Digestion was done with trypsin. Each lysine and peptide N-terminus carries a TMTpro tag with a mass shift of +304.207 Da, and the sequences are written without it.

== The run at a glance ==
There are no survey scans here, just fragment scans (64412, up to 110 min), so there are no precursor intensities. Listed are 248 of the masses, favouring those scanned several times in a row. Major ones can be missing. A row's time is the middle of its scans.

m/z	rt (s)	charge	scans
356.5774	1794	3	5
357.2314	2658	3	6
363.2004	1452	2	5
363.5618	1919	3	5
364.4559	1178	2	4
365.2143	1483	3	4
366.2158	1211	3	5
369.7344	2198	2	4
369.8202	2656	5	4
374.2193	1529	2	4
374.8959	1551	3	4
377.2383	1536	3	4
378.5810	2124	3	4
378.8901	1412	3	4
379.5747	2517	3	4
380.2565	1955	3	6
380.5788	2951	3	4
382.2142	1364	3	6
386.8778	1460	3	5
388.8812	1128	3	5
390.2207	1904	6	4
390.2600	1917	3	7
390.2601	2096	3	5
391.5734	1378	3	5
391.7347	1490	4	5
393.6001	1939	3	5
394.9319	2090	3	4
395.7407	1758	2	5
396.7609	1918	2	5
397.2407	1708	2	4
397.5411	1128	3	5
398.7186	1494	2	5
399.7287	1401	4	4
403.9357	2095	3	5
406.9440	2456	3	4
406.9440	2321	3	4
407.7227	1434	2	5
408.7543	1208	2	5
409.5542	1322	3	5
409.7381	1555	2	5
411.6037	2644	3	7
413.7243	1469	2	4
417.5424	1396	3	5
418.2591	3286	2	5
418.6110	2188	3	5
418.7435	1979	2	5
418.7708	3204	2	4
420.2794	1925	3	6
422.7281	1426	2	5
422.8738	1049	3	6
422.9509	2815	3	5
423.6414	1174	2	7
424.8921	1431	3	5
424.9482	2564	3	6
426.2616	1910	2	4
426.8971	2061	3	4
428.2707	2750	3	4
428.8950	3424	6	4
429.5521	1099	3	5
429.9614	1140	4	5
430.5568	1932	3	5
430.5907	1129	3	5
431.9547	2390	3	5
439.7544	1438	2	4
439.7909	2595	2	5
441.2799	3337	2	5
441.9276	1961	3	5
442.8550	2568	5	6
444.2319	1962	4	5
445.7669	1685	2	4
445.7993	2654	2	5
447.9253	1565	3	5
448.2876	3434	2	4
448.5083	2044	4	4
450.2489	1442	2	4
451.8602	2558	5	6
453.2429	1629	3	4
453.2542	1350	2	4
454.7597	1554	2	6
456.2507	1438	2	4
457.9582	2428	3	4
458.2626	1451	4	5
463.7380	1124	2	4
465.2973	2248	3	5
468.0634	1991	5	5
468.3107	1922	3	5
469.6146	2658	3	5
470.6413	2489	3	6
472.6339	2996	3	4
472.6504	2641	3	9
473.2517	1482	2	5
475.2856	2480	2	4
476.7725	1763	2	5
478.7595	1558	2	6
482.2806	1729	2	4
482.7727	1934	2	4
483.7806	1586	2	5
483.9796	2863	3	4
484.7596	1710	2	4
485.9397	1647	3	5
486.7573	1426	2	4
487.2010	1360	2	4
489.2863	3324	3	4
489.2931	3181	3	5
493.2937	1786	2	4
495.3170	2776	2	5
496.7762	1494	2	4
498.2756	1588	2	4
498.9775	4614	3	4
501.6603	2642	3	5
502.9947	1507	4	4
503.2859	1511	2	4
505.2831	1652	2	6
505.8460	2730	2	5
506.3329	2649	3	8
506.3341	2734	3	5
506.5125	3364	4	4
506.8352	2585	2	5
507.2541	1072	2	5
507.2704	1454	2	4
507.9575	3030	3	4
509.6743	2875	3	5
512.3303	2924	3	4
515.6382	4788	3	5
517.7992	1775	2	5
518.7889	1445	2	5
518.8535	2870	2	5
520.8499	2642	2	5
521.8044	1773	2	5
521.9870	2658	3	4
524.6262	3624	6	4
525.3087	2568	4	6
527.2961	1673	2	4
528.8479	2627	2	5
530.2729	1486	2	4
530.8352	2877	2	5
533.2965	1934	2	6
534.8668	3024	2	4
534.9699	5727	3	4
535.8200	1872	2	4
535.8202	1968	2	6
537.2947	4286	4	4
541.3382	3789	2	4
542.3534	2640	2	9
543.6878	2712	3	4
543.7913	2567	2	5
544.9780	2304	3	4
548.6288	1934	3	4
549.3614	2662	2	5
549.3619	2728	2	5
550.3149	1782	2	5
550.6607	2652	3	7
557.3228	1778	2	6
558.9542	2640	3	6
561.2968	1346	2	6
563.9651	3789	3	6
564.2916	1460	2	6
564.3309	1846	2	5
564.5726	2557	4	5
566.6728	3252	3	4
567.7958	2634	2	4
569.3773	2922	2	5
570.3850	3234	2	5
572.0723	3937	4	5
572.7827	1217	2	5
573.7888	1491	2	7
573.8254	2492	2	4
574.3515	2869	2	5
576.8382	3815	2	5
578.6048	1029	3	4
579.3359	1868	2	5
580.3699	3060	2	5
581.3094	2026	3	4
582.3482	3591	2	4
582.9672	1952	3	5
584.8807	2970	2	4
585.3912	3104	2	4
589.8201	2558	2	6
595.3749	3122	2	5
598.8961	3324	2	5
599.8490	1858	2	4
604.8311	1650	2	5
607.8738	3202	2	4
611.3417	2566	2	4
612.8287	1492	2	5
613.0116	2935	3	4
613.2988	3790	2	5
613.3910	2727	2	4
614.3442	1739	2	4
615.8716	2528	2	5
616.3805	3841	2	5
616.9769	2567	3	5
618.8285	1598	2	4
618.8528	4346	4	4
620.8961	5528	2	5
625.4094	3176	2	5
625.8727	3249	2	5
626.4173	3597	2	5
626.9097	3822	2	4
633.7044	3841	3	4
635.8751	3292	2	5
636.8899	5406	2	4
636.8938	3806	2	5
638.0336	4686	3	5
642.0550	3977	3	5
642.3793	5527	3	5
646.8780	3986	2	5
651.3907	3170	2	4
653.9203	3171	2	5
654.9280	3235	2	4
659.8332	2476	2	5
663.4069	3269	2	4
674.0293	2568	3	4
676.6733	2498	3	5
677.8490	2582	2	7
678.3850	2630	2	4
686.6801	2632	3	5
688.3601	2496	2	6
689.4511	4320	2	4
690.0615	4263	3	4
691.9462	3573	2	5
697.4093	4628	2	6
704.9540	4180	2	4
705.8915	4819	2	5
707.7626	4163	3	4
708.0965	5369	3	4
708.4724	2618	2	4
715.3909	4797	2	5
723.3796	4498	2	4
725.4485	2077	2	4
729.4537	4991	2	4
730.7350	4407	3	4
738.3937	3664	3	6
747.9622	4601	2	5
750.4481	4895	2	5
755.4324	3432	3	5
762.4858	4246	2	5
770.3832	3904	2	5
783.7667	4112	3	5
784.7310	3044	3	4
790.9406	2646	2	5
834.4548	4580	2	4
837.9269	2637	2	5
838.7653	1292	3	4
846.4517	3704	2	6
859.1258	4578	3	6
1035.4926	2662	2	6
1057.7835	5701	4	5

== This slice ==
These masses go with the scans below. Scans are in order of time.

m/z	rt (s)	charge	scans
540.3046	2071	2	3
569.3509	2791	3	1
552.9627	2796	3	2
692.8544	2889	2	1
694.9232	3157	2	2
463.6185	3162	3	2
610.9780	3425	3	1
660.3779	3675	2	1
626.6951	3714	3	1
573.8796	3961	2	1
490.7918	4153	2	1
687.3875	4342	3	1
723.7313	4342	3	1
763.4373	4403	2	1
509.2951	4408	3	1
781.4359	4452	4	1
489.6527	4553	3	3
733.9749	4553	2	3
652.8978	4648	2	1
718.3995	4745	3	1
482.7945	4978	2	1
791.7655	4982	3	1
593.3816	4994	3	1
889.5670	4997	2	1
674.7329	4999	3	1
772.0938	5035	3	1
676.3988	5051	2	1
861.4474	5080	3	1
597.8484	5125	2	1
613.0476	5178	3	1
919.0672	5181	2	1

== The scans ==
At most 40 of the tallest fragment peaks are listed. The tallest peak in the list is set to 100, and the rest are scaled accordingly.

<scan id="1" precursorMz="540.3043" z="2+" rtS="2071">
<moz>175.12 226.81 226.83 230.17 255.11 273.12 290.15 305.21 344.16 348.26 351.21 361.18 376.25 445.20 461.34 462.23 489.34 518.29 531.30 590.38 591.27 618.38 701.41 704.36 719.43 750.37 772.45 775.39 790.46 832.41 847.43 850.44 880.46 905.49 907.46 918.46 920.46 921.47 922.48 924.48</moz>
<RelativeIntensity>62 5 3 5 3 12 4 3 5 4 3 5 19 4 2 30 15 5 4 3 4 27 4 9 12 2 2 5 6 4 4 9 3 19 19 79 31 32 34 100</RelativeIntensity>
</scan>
Hits:
  AIETADR (prob. 95%)
Ion assignments:
m/z 175.12: y1
m/z 273.12: y2-NH3
m/z 290.15: y2
m/z 305.21: cleaved tag
m/z 344.16: y3-NH3
m/z 348.26: a1
m/z 361.18: y3
m/z 376.25: b1
m/z 445.20: y4-NH3
m/z 461.34: a2
m/z 462.23: y4
m/z 489.34: b2
m/z 531.30: precursor-H2O++
m/z 590.38: a3
m/z 591.27: y5
m/z 618.38: b3
m/z 701.41: b4-H2O
m/z 704.36: y6
m/z 719.43: b4
m/z 772.45: b5-H2O
m/z 790.46: b5
m/z 905.49: b6

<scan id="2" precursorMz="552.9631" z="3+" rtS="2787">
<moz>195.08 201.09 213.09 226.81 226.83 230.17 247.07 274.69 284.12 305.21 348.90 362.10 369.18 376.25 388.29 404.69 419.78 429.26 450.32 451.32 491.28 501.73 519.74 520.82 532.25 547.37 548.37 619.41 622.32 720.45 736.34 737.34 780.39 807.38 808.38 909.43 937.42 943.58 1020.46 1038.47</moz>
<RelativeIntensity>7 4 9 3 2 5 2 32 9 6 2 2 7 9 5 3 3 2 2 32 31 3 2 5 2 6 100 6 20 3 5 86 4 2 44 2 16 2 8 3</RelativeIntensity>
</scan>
Hits:
  ADMDAETAPK (prob. 99%)
Ion assignments:
m/z 201.09: internal AE
m/z 247.07: internal DM
m/z 274.69: y2++
m/z 305.21: cleaved tag
m/z 362.10: internal DMD
m/z 376.25: b1
m/z 451.32: y1
m/z 491.28: b2
m/z 548.37: y2
m/z 619.41: y3
m/z 622.32: b3
m/z 720.45: y4
m/z 737.34: b4
m/z 780.39: a5
m/z 808.38: b5
m/z 909.43: a6
m/z 937.42: b6
m/z 1020.46: b7-H2O
m/z 1038.47: b7

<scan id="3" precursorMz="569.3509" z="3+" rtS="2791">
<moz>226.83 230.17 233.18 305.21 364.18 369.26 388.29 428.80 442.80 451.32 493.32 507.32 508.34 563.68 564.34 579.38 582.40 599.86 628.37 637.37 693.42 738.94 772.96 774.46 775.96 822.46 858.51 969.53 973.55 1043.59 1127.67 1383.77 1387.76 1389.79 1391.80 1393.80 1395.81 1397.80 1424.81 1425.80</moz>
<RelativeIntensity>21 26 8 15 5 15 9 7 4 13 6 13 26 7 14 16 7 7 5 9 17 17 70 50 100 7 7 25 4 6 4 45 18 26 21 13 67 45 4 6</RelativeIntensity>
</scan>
Hits:
  KFENAGK (prob. 99%)
Ion assignments:
m/z 305.21: cleaved tag
m/z 369.26: b1++
m/z 442.80: b2++
m/z 451.32: y1
m/z 507.32: b3++
m/z 508.34: y2
m/z 563.68: precursor-NH3+++
m/z 564.34: b4++
m/z 579.38: y3
m/z 599.86: b5++
m/z 628.37: b6++
m/z 693.42: y4
m/z 822.46: y5
m/z 969.53: y6
m/z 1127.67: b4

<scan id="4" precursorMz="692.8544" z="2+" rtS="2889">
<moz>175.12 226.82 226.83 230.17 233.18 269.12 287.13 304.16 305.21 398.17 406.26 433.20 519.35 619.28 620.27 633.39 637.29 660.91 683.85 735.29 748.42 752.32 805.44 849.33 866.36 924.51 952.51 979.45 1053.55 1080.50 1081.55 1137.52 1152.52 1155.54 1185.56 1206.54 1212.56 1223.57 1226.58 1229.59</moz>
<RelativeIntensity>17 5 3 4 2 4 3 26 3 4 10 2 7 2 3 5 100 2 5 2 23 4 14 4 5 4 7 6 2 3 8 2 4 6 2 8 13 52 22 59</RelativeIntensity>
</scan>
Hits:
  TINDGFEER (prob. 99%)
Ion assignments:
m/z 175.12: y1
m/z 287.13: y2-NH3
m/z 304.16: y2
m/z 305.21: cleaved tag
m/z 406.26: b1
m/z 433.20: y3
m/z 519.35: b2
m/z 619.28: y5-H2O
m/z 620.27: y5-NH3
m/z 633.39: b3
m/z 637.29: y5
m/z 683.85: precursor-H2O++
m/z 735.29: y6-NH3
m/z 748.42: b4
m/z 752.32: y6
m/z 805.44: b5
m/z 849.33: y7-NH3
m/z 866.36: y7
m/z 924.51: a6
m/z 952.51: b6
m/z 979.45: y8
m/z 1053.55: a7
m/z 1081.55: b7

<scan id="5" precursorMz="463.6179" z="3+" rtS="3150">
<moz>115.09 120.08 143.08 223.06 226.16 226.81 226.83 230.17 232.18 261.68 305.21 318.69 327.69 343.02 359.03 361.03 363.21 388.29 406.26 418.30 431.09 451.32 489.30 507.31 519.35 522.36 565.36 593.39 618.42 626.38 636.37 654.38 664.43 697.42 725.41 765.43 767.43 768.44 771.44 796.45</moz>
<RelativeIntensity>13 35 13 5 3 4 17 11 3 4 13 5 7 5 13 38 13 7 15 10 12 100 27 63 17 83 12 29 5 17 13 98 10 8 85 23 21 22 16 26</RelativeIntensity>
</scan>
Hits:
  TTFAAAAK (prob. 99%)
Ion assignments:
m/z 115.09: internal AA-CO
m/z 120.08: F immonium
m/z 143.08: internal AA
m/z 226.16: y1++
m/z 261.68: y2++
m/z 305.21: cleaved tag
m/z 406.26: b1
m/z 451.32: y1
m/z 489.30: b2-H2O
m/z 507.31: b2
m/z 522.36: y2
m/z 593.39: y3
m/z 626.38: a3
m/z 636.37: b3-H2O
m/z 654.38: b3
m/z 664.43: y4
m/z 697.42: a4
m/z 725.41: b4
m/z 796.45: b5

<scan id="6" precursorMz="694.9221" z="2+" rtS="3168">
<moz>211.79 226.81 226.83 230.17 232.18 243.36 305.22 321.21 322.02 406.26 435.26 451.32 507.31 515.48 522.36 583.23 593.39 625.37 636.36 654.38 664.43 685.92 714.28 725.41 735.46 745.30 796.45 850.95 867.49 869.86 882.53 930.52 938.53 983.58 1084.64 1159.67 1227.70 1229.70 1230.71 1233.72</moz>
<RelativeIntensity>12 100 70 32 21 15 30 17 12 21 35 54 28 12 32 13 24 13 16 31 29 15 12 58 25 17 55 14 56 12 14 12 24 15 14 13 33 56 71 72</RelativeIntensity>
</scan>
Same neutral mass as scan 5, in a different charge state and at about the same time. The peaks in common include that scan's b2, b3, b4, b5, y1, y2, y3 and y4.
Hits:
  TTFAAAAK (prob. 99%)
Ion assignments:
m/z 305.22: cleaved tag
m/z 406.26: b1
m/z 451.32: y1
m/z 507.31: b2
m/z 522.36: y2
m/z 593.39: y3
m/z 636.36: b3-H2O
m/z 654.38: b3
m/z 664.43: y4
m/z 685.92: precursor-H2O++
m/z 725.41: b4
m/z 735.46: y5
m/z 796.45: b5
m/z 867.49: b6
m/z 882.53: y6
m/z 938.53: b7
m/z 983.58: y7

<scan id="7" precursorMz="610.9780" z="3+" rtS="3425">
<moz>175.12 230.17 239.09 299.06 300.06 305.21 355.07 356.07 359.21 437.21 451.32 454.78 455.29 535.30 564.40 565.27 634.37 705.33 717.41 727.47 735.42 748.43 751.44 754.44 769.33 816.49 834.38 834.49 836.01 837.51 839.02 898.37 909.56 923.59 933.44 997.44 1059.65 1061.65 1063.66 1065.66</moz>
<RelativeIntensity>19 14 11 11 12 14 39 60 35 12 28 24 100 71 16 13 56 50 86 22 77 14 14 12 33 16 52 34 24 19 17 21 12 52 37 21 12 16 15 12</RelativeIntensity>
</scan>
Hits:
  TEVTVVEGM[Oxidation]QFDR (prob. 99%)
Ion assignments:
m/z 175.12: y1
m/z 305.21: cleaved tag
m/z 437.21: y3
m/z 535.30: b2
m/z 565.27: y4
m/z 634.37: b3
m/z 705.33: y6-CH4SO
m/z 717.41: b4-H2O
m/z 735.42: b4
m/z 769.33: y6
m/z 834.38: y7-CH4SO
m/z 834.49: b5
m/z 898.37: y7
m/z 933.44: y8-CH4SO
m/z 997.44: y8

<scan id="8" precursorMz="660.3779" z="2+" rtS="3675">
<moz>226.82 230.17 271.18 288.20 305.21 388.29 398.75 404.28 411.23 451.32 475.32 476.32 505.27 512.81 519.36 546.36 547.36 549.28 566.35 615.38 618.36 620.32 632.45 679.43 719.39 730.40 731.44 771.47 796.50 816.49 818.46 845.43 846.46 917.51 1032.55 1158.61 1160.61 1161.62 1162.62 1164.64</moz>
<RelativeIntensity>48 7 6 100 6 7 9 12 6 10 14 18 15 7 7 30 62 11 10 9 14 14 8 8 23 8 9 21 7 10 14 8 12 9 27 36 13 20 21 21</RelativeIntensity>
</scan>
Hits:
  EDAVVVDLR (prob. 99%)
Ion assignments:
m/z 271.18: y2-NH3
m/z 288.20: y2
m/z 305.21: cleaved tag
m/z 549.28: b2
m/z 620.32: b3
m/z 719.39: b4
m/z 771.47: y7
m/z 818.46: b5
m/z 1032.55: b7

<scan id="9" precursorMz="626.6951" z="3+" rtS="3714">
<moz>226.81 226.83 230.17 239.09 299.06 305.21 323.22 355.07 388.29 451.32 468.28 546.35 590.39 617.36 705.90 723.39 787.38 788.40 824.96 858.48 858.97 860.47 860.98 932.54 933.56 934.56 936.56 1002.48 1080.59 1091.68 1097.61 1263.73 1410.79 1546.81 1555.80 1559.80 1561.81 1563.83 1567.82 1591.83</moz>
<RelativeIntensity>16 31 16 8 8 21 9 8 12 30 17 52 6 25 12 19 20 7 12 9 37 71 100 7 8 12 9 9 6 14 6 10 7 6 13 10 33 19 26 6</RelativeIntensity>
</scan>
Hits:
  YFGDGTGVGLRK (prob. 90%)
Ion assignments:
m/z 305.21: cleaved tag
m/z 451.32: y1
m/z 468.28: b1
m/z 546.35: y8++
m/z 590.39: y2-NH3
m/z 705.90: y11++
m/z 787.38: b4
m/z 1002.48: b7
m/z 1091.68: y8
m/z 1263.73: y10
m/z 1410.79: y11

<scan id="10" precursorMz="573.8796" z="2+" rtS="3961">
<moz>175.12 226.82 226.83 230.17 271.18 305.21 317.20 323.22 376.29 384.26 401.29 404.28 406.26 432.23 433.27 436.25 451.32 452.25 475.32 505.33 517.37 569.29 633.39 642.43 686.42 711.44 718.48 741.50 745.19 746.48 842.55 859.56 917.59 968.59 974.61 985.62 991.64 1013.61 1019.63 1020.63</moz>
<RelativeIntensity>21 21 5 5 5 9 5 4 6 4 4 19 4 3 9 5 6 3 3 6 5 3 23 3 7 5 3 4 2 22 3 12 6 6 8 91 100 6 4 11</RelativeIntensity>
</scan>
Hits:
  TVQILIR (prob. 90%)
Ion assignments:
m/z 175.12: y1
m/z 271.18: y2-NH3
m/z 305.21: cleaved tag
m/z 384.26: y3-NH3
m/z 401.29: y3
m/z 406.26: b1
m/z 505.33: b2
m/z 633.39: b3
m/z 642.43: y5
m/z 718.48: a4
m/z 741.50: y6
m/z 746.48: b4
m/z 859.56: b5

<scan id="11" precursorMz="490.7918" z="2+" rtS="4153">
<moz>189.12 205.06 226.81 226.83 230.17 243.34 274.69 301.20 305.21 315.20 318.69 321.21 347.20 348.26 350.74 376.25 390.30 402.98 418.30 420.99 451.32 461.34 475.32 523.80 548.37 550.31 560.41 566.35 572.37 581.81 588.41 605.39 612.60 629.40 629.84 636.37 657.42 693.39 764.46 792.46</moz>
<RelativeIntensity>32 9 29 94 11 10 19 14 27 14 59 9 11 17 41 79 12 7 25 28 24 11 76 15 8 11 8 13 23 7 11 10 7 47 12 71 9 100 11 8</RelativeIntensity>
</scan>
Hits:
  AIM[Oxidation]GVGL (prob. 45%)
  AIM[Oxidation]GVGI (prob. 45%)
Mass alone cannot separate the I and L versions.
Ion assignments (top candidate):
m/z 189.12: y2
m/z 305.21: cleaved tag
m/z 348.26: a1
m/z 376.25: b1
m/z 461.34: a2
m/z 572.37: b3-CH4SO
m/z 629.40: b4-CH4SO
m/z 636.37: b3
m/z 693.39: b4
m/z 764.46: a5
m/z 792.46: b5

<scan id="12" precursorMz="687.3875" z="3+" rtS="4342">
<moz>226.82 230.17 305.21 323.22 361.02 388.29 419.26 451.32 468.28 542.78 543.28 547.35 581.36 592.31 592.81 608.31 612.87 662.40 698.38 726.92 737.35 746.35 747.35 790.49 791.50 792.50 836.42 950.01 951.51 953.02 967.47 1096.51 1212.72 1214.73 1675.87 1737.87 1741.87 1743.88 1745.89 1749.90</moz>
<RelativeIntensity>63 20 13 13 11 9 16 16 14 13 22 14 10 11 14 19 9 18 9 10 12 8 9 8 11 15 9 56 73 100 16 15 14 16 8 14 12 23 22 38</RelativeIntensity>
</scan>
Hits:
  NLKEMVEQGTFR (prob. 99%)
Ion assignments:
m/z 305.21: cleaved tag
m/z 419.26: b1
m/z 547.35: b4++
m/z 608.31: y5
m/z 612.87: b5++
m/z 662.40: b6++
m/z 726.92: b7++
m/z 737.35: y6
m/z 836.42: y7
m/z 967.47: y8
m/z 1096.51: y9

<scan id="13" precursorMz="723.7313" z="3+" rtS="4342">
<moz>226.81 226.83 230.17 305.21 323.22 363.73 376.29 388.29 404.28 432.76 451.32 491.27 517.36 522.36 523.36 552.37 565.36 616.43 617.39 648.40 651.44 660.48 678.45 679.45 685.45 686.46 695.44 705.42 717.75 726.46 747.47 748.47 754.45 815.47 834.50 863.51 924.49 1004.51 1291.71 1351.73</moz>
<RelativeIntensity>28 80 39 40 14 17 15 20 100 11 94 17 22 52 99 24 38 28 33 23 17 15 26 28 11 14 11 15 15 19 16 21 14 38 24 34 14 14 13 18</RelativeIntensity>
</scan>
Hits:
  LQAHPEM[Oxidation]LNPSVPLFR (prob. 90%)
Ion assignments:
m/z 305.21: cleaved tag
m/z 617.39: b3
m/z 726.46: a4
m/z 754.45: b4
m/z 815.47: y7
m/z 924.49: b14++
m/z 1351.73: y12-CH4SO
Likely also present: VPFVSPASTNPDVTK [z=3] - y1 451.32, y2 552.37, b3 648.40, y3 651.44, b4 747.47, b5 834.50, y5 863.51

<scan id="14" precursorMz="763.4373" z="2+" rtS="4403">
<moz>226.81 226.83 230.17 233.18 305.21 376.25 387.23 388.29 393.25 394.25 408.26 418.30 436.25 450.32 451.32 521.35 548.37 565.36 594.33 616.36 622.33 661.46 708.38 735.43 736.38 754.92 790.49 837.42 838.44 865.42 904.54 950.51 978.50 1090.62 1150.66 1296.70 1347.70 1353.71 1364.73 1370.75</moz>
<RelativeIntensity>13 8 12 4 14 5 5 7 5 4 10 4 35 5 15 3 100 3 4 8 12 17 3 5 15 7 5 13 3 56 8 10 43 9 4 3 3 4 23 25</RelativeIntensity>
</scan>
Hits:
  MWNELPK (prob. 99%)
Ion assignments:
m/z 305.21: cleaved tag
m/z 408.26: a1
m/z 436.25: b1
m/z 451.32: y1
m/z 548.37: y2
m/z 594.33: a2
m/z 622.33: b2
m/z 661.46: y3
m/z 708.38: a3
m/z 736.38: b3
m/z 754.92: precursor-NH3++
m/z 790.49: y4
m/z 837.42: a4
m/z 865.42: b4
m/z 904.54: y5
m/z 950.51: a5
m/z 978.50: b5
m/z 1090.62: y6

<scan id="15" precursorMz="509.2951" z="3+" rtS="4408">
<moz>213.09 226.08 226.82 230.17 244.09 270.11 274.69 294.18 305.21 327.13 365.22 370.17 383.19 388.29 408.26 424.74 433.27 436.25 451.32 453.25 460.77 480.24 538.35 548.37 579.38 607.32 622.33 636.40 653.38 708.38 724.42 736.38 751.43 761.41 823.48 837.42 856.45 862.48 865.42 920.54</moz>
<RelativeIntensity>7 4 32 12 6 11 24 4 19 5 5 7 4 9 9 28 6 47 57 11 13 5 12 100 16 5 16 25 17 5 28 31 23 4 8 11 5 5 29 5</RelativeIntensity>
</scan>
The same neutral mass as scan 14, at another charge and at about the same time. The peaks in common include that scan's b1, b2, b3, b4, y1 and y2.
Hits:
  MWNELPK (prob. 98%)
Ion assignments:
m/z 226.08: internal NE-H2O
m/z 244.09: internal NE
m/z 274.69: y2++
m/z 305.21: cleaved tag
m/z 408.26: a1
m/z 436.25: b1
m/z 451.32: y1
m/z 548.37: y2
m/z 622.33: b2
m/z 708.38: a3
m/z 736.38: b3
m/z 837.42: a4
m/z 865.42: b4

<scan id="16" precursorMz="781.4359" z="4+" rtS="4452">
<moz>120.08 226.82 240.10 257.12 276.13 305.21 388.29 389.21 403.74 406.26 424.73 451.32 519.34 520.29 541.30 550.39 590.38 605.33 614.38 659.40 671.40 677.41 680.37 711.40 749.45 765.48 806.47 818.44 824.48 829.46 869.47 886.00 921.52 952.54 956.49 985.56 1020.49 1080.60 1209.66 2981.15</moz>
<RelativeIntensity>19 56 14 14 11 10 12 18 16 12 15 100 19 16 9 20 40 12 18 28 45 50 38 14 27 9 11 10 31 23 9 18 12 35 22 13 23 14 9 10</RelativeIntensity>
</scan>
Hits:
  FNNPAYDKVLAQASTENTVK (prob. 90%)
Ion assignments:
m/z 120.08: F immonium
m/z 305.21: cleaved tag
m/z 451.32: y1
m/z 550.39: y2
m/z 680.37: b3
m/z 711.40: internal YDK
m/z 765.48: y4
m/z 829.46: b9++
m/z 886.00: b10++
m/z 921.52: b11++
m/z 985.56: b12++

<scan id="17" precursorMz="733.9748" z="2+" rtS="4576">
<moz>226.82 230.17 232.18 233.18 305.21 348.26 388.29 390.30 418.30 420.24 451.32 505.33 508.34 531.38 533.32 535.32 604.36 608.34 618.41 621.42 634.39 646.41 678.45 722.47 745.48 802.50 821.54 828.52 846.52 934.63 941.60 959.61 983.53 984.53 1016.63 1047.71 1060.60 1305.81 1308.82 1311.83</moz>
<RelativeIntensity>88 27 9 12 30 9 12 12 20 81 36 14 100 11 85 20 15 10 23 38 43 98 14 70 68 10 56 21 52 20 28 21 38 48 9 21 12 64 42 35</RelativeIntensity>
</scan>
Hits:
  DLIVTIGK (prob. 99%)
Ion assignments:
m/z 305.21: cleaved tag
m/z 420.24: b1
m/z 451.32: y1
m/z 505.33: a2
m/z 508.34: y2
m/z 533.32: b2
m/z 618.41: a3
m/z 621.42: y3
m/z 646.41: b3
m/z 722.47: y4
m/z 745.48: b4
m/z 821.54: y5
m/z 828.52: b5-H2O
m/z 846.52: b5
m/z 934.63: y6
m/z 941.60: b6-H2O
m/z 959.61: b6
m/z 1016.63: b7
m/z 1047.71: y7

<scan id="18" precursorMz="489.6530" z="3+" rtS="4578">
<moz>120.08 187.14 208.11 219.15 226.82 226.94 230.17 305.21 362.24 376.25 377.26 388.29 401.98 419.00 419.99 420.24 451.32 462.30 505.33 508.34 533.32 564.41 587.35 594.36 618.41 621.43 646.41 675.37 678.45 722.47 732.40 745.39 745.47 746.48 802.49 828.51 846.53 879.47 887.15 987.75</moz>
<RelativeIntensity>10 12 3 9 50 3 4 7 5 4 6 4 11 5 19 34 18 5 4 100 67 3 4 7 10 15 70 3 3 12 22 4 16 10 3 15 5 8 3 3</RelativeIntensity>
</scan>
The same neutral mass as scan 17, in a different charge state and at about the same time. The peaks in common include scan 17's b1, b2, b3, b5, y1, y2, y3 and y4.
Hits:
  DLIVTIGK (prob. 99%)
Ion assignments:
m/z 305.21: cleaved tag
m/z 420.24: b1
m/z 451.32: y1
m/z 505.33: a2
m/z 508.34: y2
m/z 533.32: b2
m/z 618.41: a3
m/z 621.43: y3
m/z 646.41: b3
m/z 722.47: y4
m/z 828.51: b5-H2O
m/z 846.53: b5

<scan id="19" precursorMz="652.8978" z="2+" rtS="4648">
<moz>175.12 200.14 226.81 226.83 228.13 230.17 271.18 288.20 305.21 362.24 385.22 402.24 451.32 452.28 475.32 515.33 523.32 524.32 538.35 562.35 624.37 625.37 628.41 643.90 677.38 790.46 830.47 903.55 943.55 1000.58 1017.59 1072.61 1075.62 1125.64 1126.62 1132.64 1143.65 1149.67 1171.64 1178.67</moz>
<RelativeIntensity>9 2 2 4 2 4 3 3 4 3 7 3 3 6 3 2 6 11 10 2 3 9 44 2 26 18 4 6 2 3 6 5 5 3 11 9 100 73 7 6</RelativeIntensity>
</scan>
Hits:
  GISDLINIR (prob. 99%)
Ion assignments:
m/z 175.12: y1
m/z 271.18: y2-NH3
m/z 288.20: y2
m/z 305.21: cleaved tag
m/z 362.24: b1
m/z 385.22: y3-NH3
m/z 402.24: y3
m/z 475.32: b2
m/z 515.33: y4
m/z 562.35: b3
m/z 628.41: y5
m/z 643.90: precursor-H2O++
m/z 677.38: b4
m/z 790.46: b5
m/z 830.47: y7
m/z 903.55: b6
m/z 943.55: y8
m/z 1017.59: b7

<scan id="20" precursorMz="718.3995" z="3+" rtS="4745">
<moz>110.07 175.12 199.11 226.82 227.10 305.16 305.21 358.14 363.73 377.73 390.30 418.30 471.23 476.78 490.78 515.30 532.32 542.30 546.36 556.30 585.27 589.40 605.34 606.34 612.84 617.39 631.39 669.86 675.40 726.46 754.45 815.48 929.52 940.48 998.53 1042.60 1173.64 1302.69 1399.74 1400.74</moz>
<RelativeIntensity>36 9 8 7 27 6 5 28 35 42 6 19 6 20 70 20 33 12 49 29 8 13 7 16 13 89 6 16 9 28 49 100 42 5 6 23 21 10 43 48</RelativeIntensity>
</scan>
Compared with scan 13, this peptide measures about 16.00 Da lighter. The peaks in common include scan 13's b3, b4 and y7.
Hits:
  LQAHPEMLNPSVPLFR (prob. 99%)
Ion assignments:
m/z 110.07: H immonium
m/z 175.12: y1
m/z 199.11: internal PE-CO
m/z 227.10: internal PE
m/z 305.16: y2-NH3
m/z 305.21: cleaved tag
m/z 358.14: internal PEM
m/z 377.73: b4++
m/z 390.30: a1
m/z 418.30: b1
m/z 471.23: internal PEML
m/z 490.78: b6++
m/z 515.30: y4-NH3
m/z 532.32: y4
m/z 546.36: b2
m/z 556.30: b7++
m/z 585.27: internal PEMLN
m/z 589.40: a3
m/z 612.84: b8++
m/z 617.39: b3
m/z 631.39: y5
m/z 669.86: b9++
m/z 726.46: a4
m/z 754.45: b4
m/z 815.48: y7
m/z 929.52: y8
m/z 1042.60: y9
m/z 1173.64: y10
m/z 1302.69: y11
m/z 1399.74: y12
m/z 1400.74: y12 13C

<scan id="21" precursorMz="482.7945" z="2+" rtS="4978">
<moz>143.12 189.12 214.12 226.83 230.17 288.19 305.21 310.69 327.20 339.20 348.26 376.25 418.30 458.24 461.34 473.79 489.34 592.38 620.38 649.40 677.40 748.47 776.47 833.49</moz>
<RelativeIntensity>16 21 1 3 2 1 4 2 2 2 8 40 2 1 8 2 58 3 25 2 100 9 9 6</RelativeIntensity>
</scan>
Hits:
  AIMGVGL (prob. 50%)
  AIMGVGI (prob. 50%)
Mass alone cannot separate the I and L versions.
Ion assignments (top candidate):
m/z 189.12: y2
m/z 214.12: internal GVG
m/z 288.19: y3
m/z 305.21: cleaved tag
m/z 327.20: y4-H2O
m/z 348.26: a1
m/z 376.25: b1
m/z 461.34: a2
m/z 473.79: precursor-H2O++
m/z 489.34: b2
m/z 592.38: a3
m/z 620.38: b3
m/z 649.40: a4
m/z 677.40: b4
m/z 748.47: a5
m/z 776.47: b5
m/z 833.49: b6

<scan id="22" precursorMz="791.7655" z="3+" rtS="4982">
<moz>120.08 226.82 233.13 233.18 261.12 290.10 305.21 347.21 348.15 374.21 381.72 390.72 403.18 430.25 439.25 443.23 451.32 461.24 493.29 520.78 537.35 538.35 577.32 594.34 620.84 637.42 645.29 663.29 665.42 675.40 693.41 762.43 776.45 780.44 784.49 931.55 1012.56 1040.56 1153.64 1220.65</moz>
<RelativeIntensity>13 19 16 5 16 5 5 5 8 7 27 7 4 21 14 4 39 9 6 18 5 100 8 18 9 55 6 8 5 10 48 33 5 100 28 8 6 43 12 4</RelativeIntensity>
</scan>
Hits:
  STTVSPYISSDFFVSK (prob. 99%)
Ion assignments:
m/z 120.08: F immonium
m/z 233.13: internal PY-CO
m/z 261.12: internal PY
m/z 290.10: internal SSD
m/z 305.21: cleaved tag
m/z 348.15: internal SPY
m/z 374.21: internal PYI
m/z 403.18: internal ISSD
m/z 451.32: y1
m/z 461.24: internal SPYI
m/z 493.29: b2
m/z 538.35: y2
m/z 594.34: b3
m/z 637.42: y3
m/z 663.29: internal PYISSD
m/z 665.42: a4
m/z 675.40: b4-H2O
m/z 693.41: b4
m/z 762.43: b5-H2O
m/z 780.44: b5
m/z 784.49: y4
m/z 931.55: y5
m/z 1012.56: a7
m/z 1040.56: b7
m/z 1153.64: b8
m/z 1220.65: y8

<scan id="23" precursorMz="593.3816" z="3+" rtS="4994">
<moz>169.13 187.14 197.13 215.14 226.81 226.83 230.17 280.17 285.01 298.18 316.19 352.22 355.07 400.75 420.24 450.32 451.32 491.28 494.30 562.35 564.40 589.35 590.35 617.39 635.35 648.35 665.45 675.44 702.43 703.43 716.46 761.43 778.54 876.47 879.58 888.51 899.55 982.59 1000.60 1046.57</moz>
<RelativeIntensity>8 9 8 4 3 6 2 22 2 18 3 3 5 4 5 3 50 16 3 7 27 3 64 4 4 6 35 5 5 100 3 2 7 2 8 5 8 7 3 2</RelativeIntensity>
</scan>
Hits:
  DAVIPVTITIK (prob. 99%)
Ion assignments:
m/z 169.13: internal PV-CO
m/z 187.14: internal TI-CO
m/z 197.13: internal PV
m/z 215.14: internal TI
m/z 280.17: internal PVT-H2O
m/z 298.18: internal PVT
m/z 316.19: internal TIT
m/z 420.24: b1
m/z 451.32: y1
m/z 491.28: b2
m/z 562.35: a3
m/z 564.40: y2
m/z 590.35: b3
m/z 665.45: y3
m/z 675.44: a4
m/z 703.43: b4
m/z 778.54: y4
m/z 879.58: y5
m/z 899.55: b6
m/z 982.59: b7-H2O
m/z 1000.60: b7

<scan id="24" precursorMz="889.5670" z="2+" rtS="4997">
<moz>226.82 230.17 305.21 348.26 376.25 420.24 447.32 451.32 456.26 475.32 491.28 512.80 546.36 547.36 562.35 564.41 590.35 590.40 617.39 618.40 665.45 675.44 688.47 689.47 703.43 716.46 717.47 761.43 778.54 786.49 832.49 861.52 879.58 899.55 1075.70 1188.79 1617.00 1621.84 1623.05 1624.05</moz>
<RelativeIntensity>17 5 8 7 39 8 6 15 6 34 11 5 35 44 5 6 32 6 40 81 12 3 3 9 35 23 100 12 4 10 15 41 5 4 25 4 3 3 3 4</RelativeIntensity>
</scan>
The same neutral mass as scan 23, in a different charge state and at about the same time. Recurring here: scan 23's b3, b4, b6, y1, y2, y3, y4 and y5.
Hits:
  DAVIPVTITIK (prob. 99%)
Ion assignments:
m/z 305.21: cleaved tag
m/z 420.24: b1
m/z 451.32: y1
m/z 491.28: b2
m/z 562.35: a3
m/z 564.41: y2
m/z 590.35: b3
m/z 665.45: y3
m/z 675.44: a4
m/z 703.43: b4
m/z 778.54: y4
m/z 879.58: y5
m/z 899.55: b6
m/z 1075.70: y7
m/z 1188.79: y8

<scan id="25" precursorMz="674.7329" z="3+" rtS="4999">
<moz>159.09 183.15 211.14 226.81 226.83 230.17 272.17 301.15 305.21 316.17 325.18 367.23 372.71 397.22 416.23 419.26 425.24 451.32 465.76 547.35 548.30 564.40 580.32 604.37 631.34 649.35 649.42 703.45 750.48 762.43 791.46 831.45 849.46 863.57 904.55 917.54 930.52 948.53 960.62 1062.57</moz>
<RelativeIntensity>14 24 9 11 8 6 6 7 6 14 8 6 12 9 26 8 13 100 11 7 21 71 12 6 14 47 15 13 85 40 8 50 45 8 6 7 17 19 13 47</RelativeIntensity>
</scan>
Hits:
  NETLSVNPIWIK (prob. 99%)
Ion assignments:
m/z 159.09: W immonium
m/z 183.15: internal PI-CO
m/z 211.14: internal PI
m/z 301.15: internal SVN
m/z 305.21: cleaved tag
m/z 325.18: internal NPI
m/z 367.23: y3-NH3++
m/z 397.22: internal PIW
m/z 419.26: b1
m/z 451.32: y1
m/z 548.30: b2
m/z 564.40: y2
m/z 631.34: b3-H2O
m/z 649.35: b3
m/z 750.48: y3
m/z 762.43: b4
m/z 831.45: b5-H2O
m/z 849.46: b5
m/z 863.57: y4
m/z 930.52: b6-H2O
m/z 948.53: b6
m/z 960.62: y5
m/z 1062.57: b7

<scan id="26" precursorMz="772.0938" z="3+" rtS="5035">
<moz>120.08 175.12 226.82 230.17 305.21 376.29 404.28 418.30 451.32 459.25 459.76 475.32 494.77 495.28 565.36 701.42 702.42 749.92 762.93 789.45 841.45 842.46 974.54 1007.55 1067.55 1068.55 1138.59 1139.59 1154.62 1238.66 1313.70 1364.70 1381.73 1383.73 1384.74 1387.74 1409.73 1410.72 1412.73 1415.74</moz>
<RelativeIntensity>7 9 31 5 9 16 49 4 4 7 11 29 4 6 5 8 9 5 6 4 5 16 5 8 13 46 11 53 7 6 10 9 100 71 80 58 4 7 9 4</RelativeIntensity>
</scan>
Hits:
  LENAIEFYGAISHNK (prob. 90%)
Ion assignments:
m/z 120.08: F immonium
m/z 305.21: cleaved tag
m/z 418.30: b1
m/z 451.32: y1
m/z 565.36: y2
m/z 702.42: y3
m/z 789.45: y4
m/z 974.54: b6
m/z 1384.74: a10
m/z 1412.73: b10
Likely also present: VAPEFSAFLTR [z=2] - y1 175.12, b2 475.32, b4 701.42, y7 841.45, y9 1067.55, y10 1138.59

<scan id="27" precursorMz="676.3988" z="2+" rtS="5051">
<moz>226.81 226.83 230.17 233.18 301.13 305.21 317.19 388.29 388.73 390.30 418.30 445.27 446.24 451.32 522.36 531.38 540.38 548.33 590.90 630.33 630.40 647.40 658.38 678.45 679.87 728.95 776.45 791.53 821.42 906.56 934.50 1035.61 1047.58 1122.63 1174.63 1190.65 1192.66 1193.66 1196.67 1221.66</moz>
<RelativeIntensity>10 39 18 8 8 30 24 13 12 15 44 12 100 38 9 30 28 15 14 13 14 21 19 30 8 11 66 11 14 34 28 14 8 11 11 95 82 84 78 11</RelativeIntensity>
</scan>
Hits:
  LLFLDEAAR (prob. 99%)
Ion assignments:
m/z 305.21: cleaved tag
m/z 317.19: y3
m/z 390.30: a1
m/z 418.30: b1
m/z 446.24: y4
m/z 531.38: b2
m/z 678.45: b3
m/z 791.53: b4
m/z 821.42: y7
m/z 906.56: b5
m/z 934.50: y8
m/z 1035.61: b6

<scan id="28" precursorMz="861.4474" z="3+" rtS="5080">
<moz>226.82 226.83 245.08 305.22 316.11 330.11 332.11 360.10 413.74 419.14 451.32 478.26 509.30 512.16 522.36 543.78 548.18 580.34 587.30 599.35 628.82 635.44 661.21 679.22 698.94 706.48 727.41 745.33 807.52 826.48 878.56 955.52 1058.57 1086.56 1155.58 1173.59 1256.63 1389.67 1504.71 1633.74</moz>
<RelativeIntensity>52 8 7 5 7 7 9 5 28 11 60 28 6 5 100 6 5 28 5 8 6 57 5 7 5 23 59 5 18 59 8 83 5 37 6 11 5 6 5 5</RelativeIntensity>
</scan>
Hits:
  GFAFVEMSTDDEAATAIAK (prob. 99%)
Ion assignments:
m/z 245.08: internal DE
m/z 305.22: cleaved tag
m/z 316.11: internal DEA
m/z 332.11: internal TDD
m/z 360.10: internal DDE
m/z 419.14: internal STDD
m/z 451.32: y1
m/z 509.30: b2
m/z 522.36: y2
m/z 580.34: b3
m/z 635.44: y3
m/z 706.48: y4
m/z 727.41: b4
m/z 807.52: y5
m/z 826.48: b5
m/z 878.56: y6
m/z 955.52: b6
m/z 1058.57: a7
m/z 1086.56: b7
m/z 1155.58: b8-H2O
m/z 1173.59: b8
m/z 1256.63: b9-H2O
m/z 1389.67: b10
m/z 1633.74: b12

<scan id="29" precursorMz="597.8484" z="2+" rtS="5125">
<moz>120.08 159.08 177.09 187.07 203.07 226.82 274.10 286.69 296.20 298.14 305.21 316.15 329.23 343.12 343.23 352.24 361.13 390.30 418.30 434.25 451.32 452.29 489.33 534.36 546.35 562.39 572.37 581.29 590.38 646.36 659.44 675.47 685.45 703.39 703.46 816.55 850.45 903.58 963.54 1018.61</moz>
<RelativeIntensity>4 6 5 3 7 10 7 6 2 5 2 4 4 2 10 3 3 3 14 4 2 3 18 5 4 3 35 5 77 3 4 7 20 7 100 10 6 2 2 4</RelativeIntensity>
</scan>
Hits:
  LATLLSDAS (prob. 99%)
Ion assignments:
m/z 159.08: y2-H2O
m/z 177.09: y2
m/z 187.07: internal DA
m/z 203.07: internal SD
m/z 274.10: y3-H2O
m/z 298.14: internal LSD-H2O
m/z 305.21: cleaved tag
m/z 316.15: internal LSD
m/z 361.13: y4-H2O
m/z 390.30: a1
m/z 418.30: b1
m/z 489.33: b2
m/z 562.39: a3
m/z 572.37: b3-H2O
m/z 590.38: b3
m/z 675.47: a4
m/z 685.45: b4-H2O
m/z 703.46: b4
m/z 816.55: b5
m/z 903.58: b6
m/z 1018.61: b7

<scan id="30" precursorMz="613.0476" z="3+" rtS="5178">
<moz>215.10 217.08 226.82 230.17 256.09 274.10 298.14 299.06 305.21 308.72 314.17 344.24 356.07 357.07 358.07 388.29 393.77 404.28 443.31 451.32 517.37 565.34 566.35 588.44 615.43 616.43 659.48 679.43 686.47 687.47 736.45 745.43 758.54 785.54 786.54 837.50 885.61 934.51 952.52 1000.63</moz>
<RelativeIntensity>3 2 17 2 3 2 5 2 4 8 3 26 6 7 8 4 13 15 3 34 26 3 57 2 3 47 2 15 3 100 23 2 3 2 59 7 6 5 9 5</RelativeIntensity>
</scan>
Hits:
  VIVAVVDTGLDK (prob. 99%)
Ion assignments:
m/z 215.10: internal VD
m/z 217.08: internal DT
m/z 256.09: internal DTG-H2O
m/z 274.10: internal DTG
m/z 305.21: cleaved tag
m/z 314.17: internal VVD
m/z 404.28: b1
m/z 451.32: y1
m/z 517.37: b2
m/z 566.35: y2
m/z 588.44: a3
m/z 616.43: b3
m/z 659.48: a4
m/z 679.43: y3
m/z 687.47: b4
m/z 736.45: y4
m/z 758.54: a5
m/z 786.54: b5
m/z 837.50: y5
m/z 885.61: b6
m/z 934.51: y6-H2O
m/z 952.52: y6
m/z 1000.63: b7

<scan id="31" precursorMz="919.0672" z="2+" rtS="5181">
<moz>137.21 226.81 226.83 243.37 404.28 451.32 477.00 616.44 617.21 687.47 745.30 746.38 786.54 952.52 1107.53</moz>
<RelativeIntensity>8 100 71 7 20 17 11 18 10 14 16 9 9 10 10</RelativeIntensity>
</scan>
The same neutral mass as scan 30, in a different charge state and at about the same time. The peaks in common include that scan's b1, b3, b4, b5, y1 and y6.
Hits:
  VIVAVVDTGLDK (prob. 99%)
Ion assignments:
m/z 404.28: b1
m/z 451.32: y1
m/z 616.44: b3
m/z 687.47: b4
m/z 786.54: b5
m/z 952.52: y6

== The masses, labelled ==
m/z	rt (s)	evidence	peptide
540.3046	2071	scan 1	AIETADR
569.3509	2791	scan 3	KFENAGK
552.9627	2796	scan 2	ADMDAETAPK
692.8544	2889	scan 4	TINDGFEER
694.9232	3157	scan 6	TTFAAAAK
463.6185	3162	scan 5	TTFAAAAK
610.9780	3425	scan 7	TEVTVVEGM[Oxidation]QFDR
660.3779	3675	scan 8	EDAVVVDLR
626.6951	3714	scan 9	YFGDGTGVGLRK
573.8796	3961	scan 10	TVQILIR
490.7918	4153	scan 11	AIM[Oxidation]GVGL (I or L uncertain)
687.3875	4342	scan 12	NLKEMVEQGTFR
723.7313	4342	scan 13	LQAHPEM[Oxidation]LNPSVPLFR
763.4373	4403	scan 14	MWNELPK
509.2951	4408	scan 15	MWNELPK
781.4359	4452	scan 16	FNNPAYDKVLAQASTENTVK
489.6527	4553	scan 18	DLIVTIGK
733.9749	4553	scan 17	DLIVTIGK
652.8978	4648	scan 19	GISDLINIR
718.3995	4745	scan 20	LQAHPEMLNPSVPLFR
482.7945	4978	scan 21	AIMGVGL (I or L uncertain)
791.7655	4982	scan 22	STTVSPYISSDFFVSK
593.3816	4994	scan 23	DAVIPVTITIK
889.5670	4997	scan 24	DAVIPVTITIK
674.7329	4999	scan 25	NETLSVNPIWIK
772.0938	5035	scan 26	LENAIEFYGAISHNK
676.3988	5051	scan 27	LLFLDEAAR
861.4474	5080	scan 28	GFAFVEMSTDDEAATAIAK
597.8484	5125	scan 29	LATLLSDAS
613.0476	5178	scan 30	VIVAVVDTGLDK
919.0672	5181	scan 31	VIVAVVDTGLDK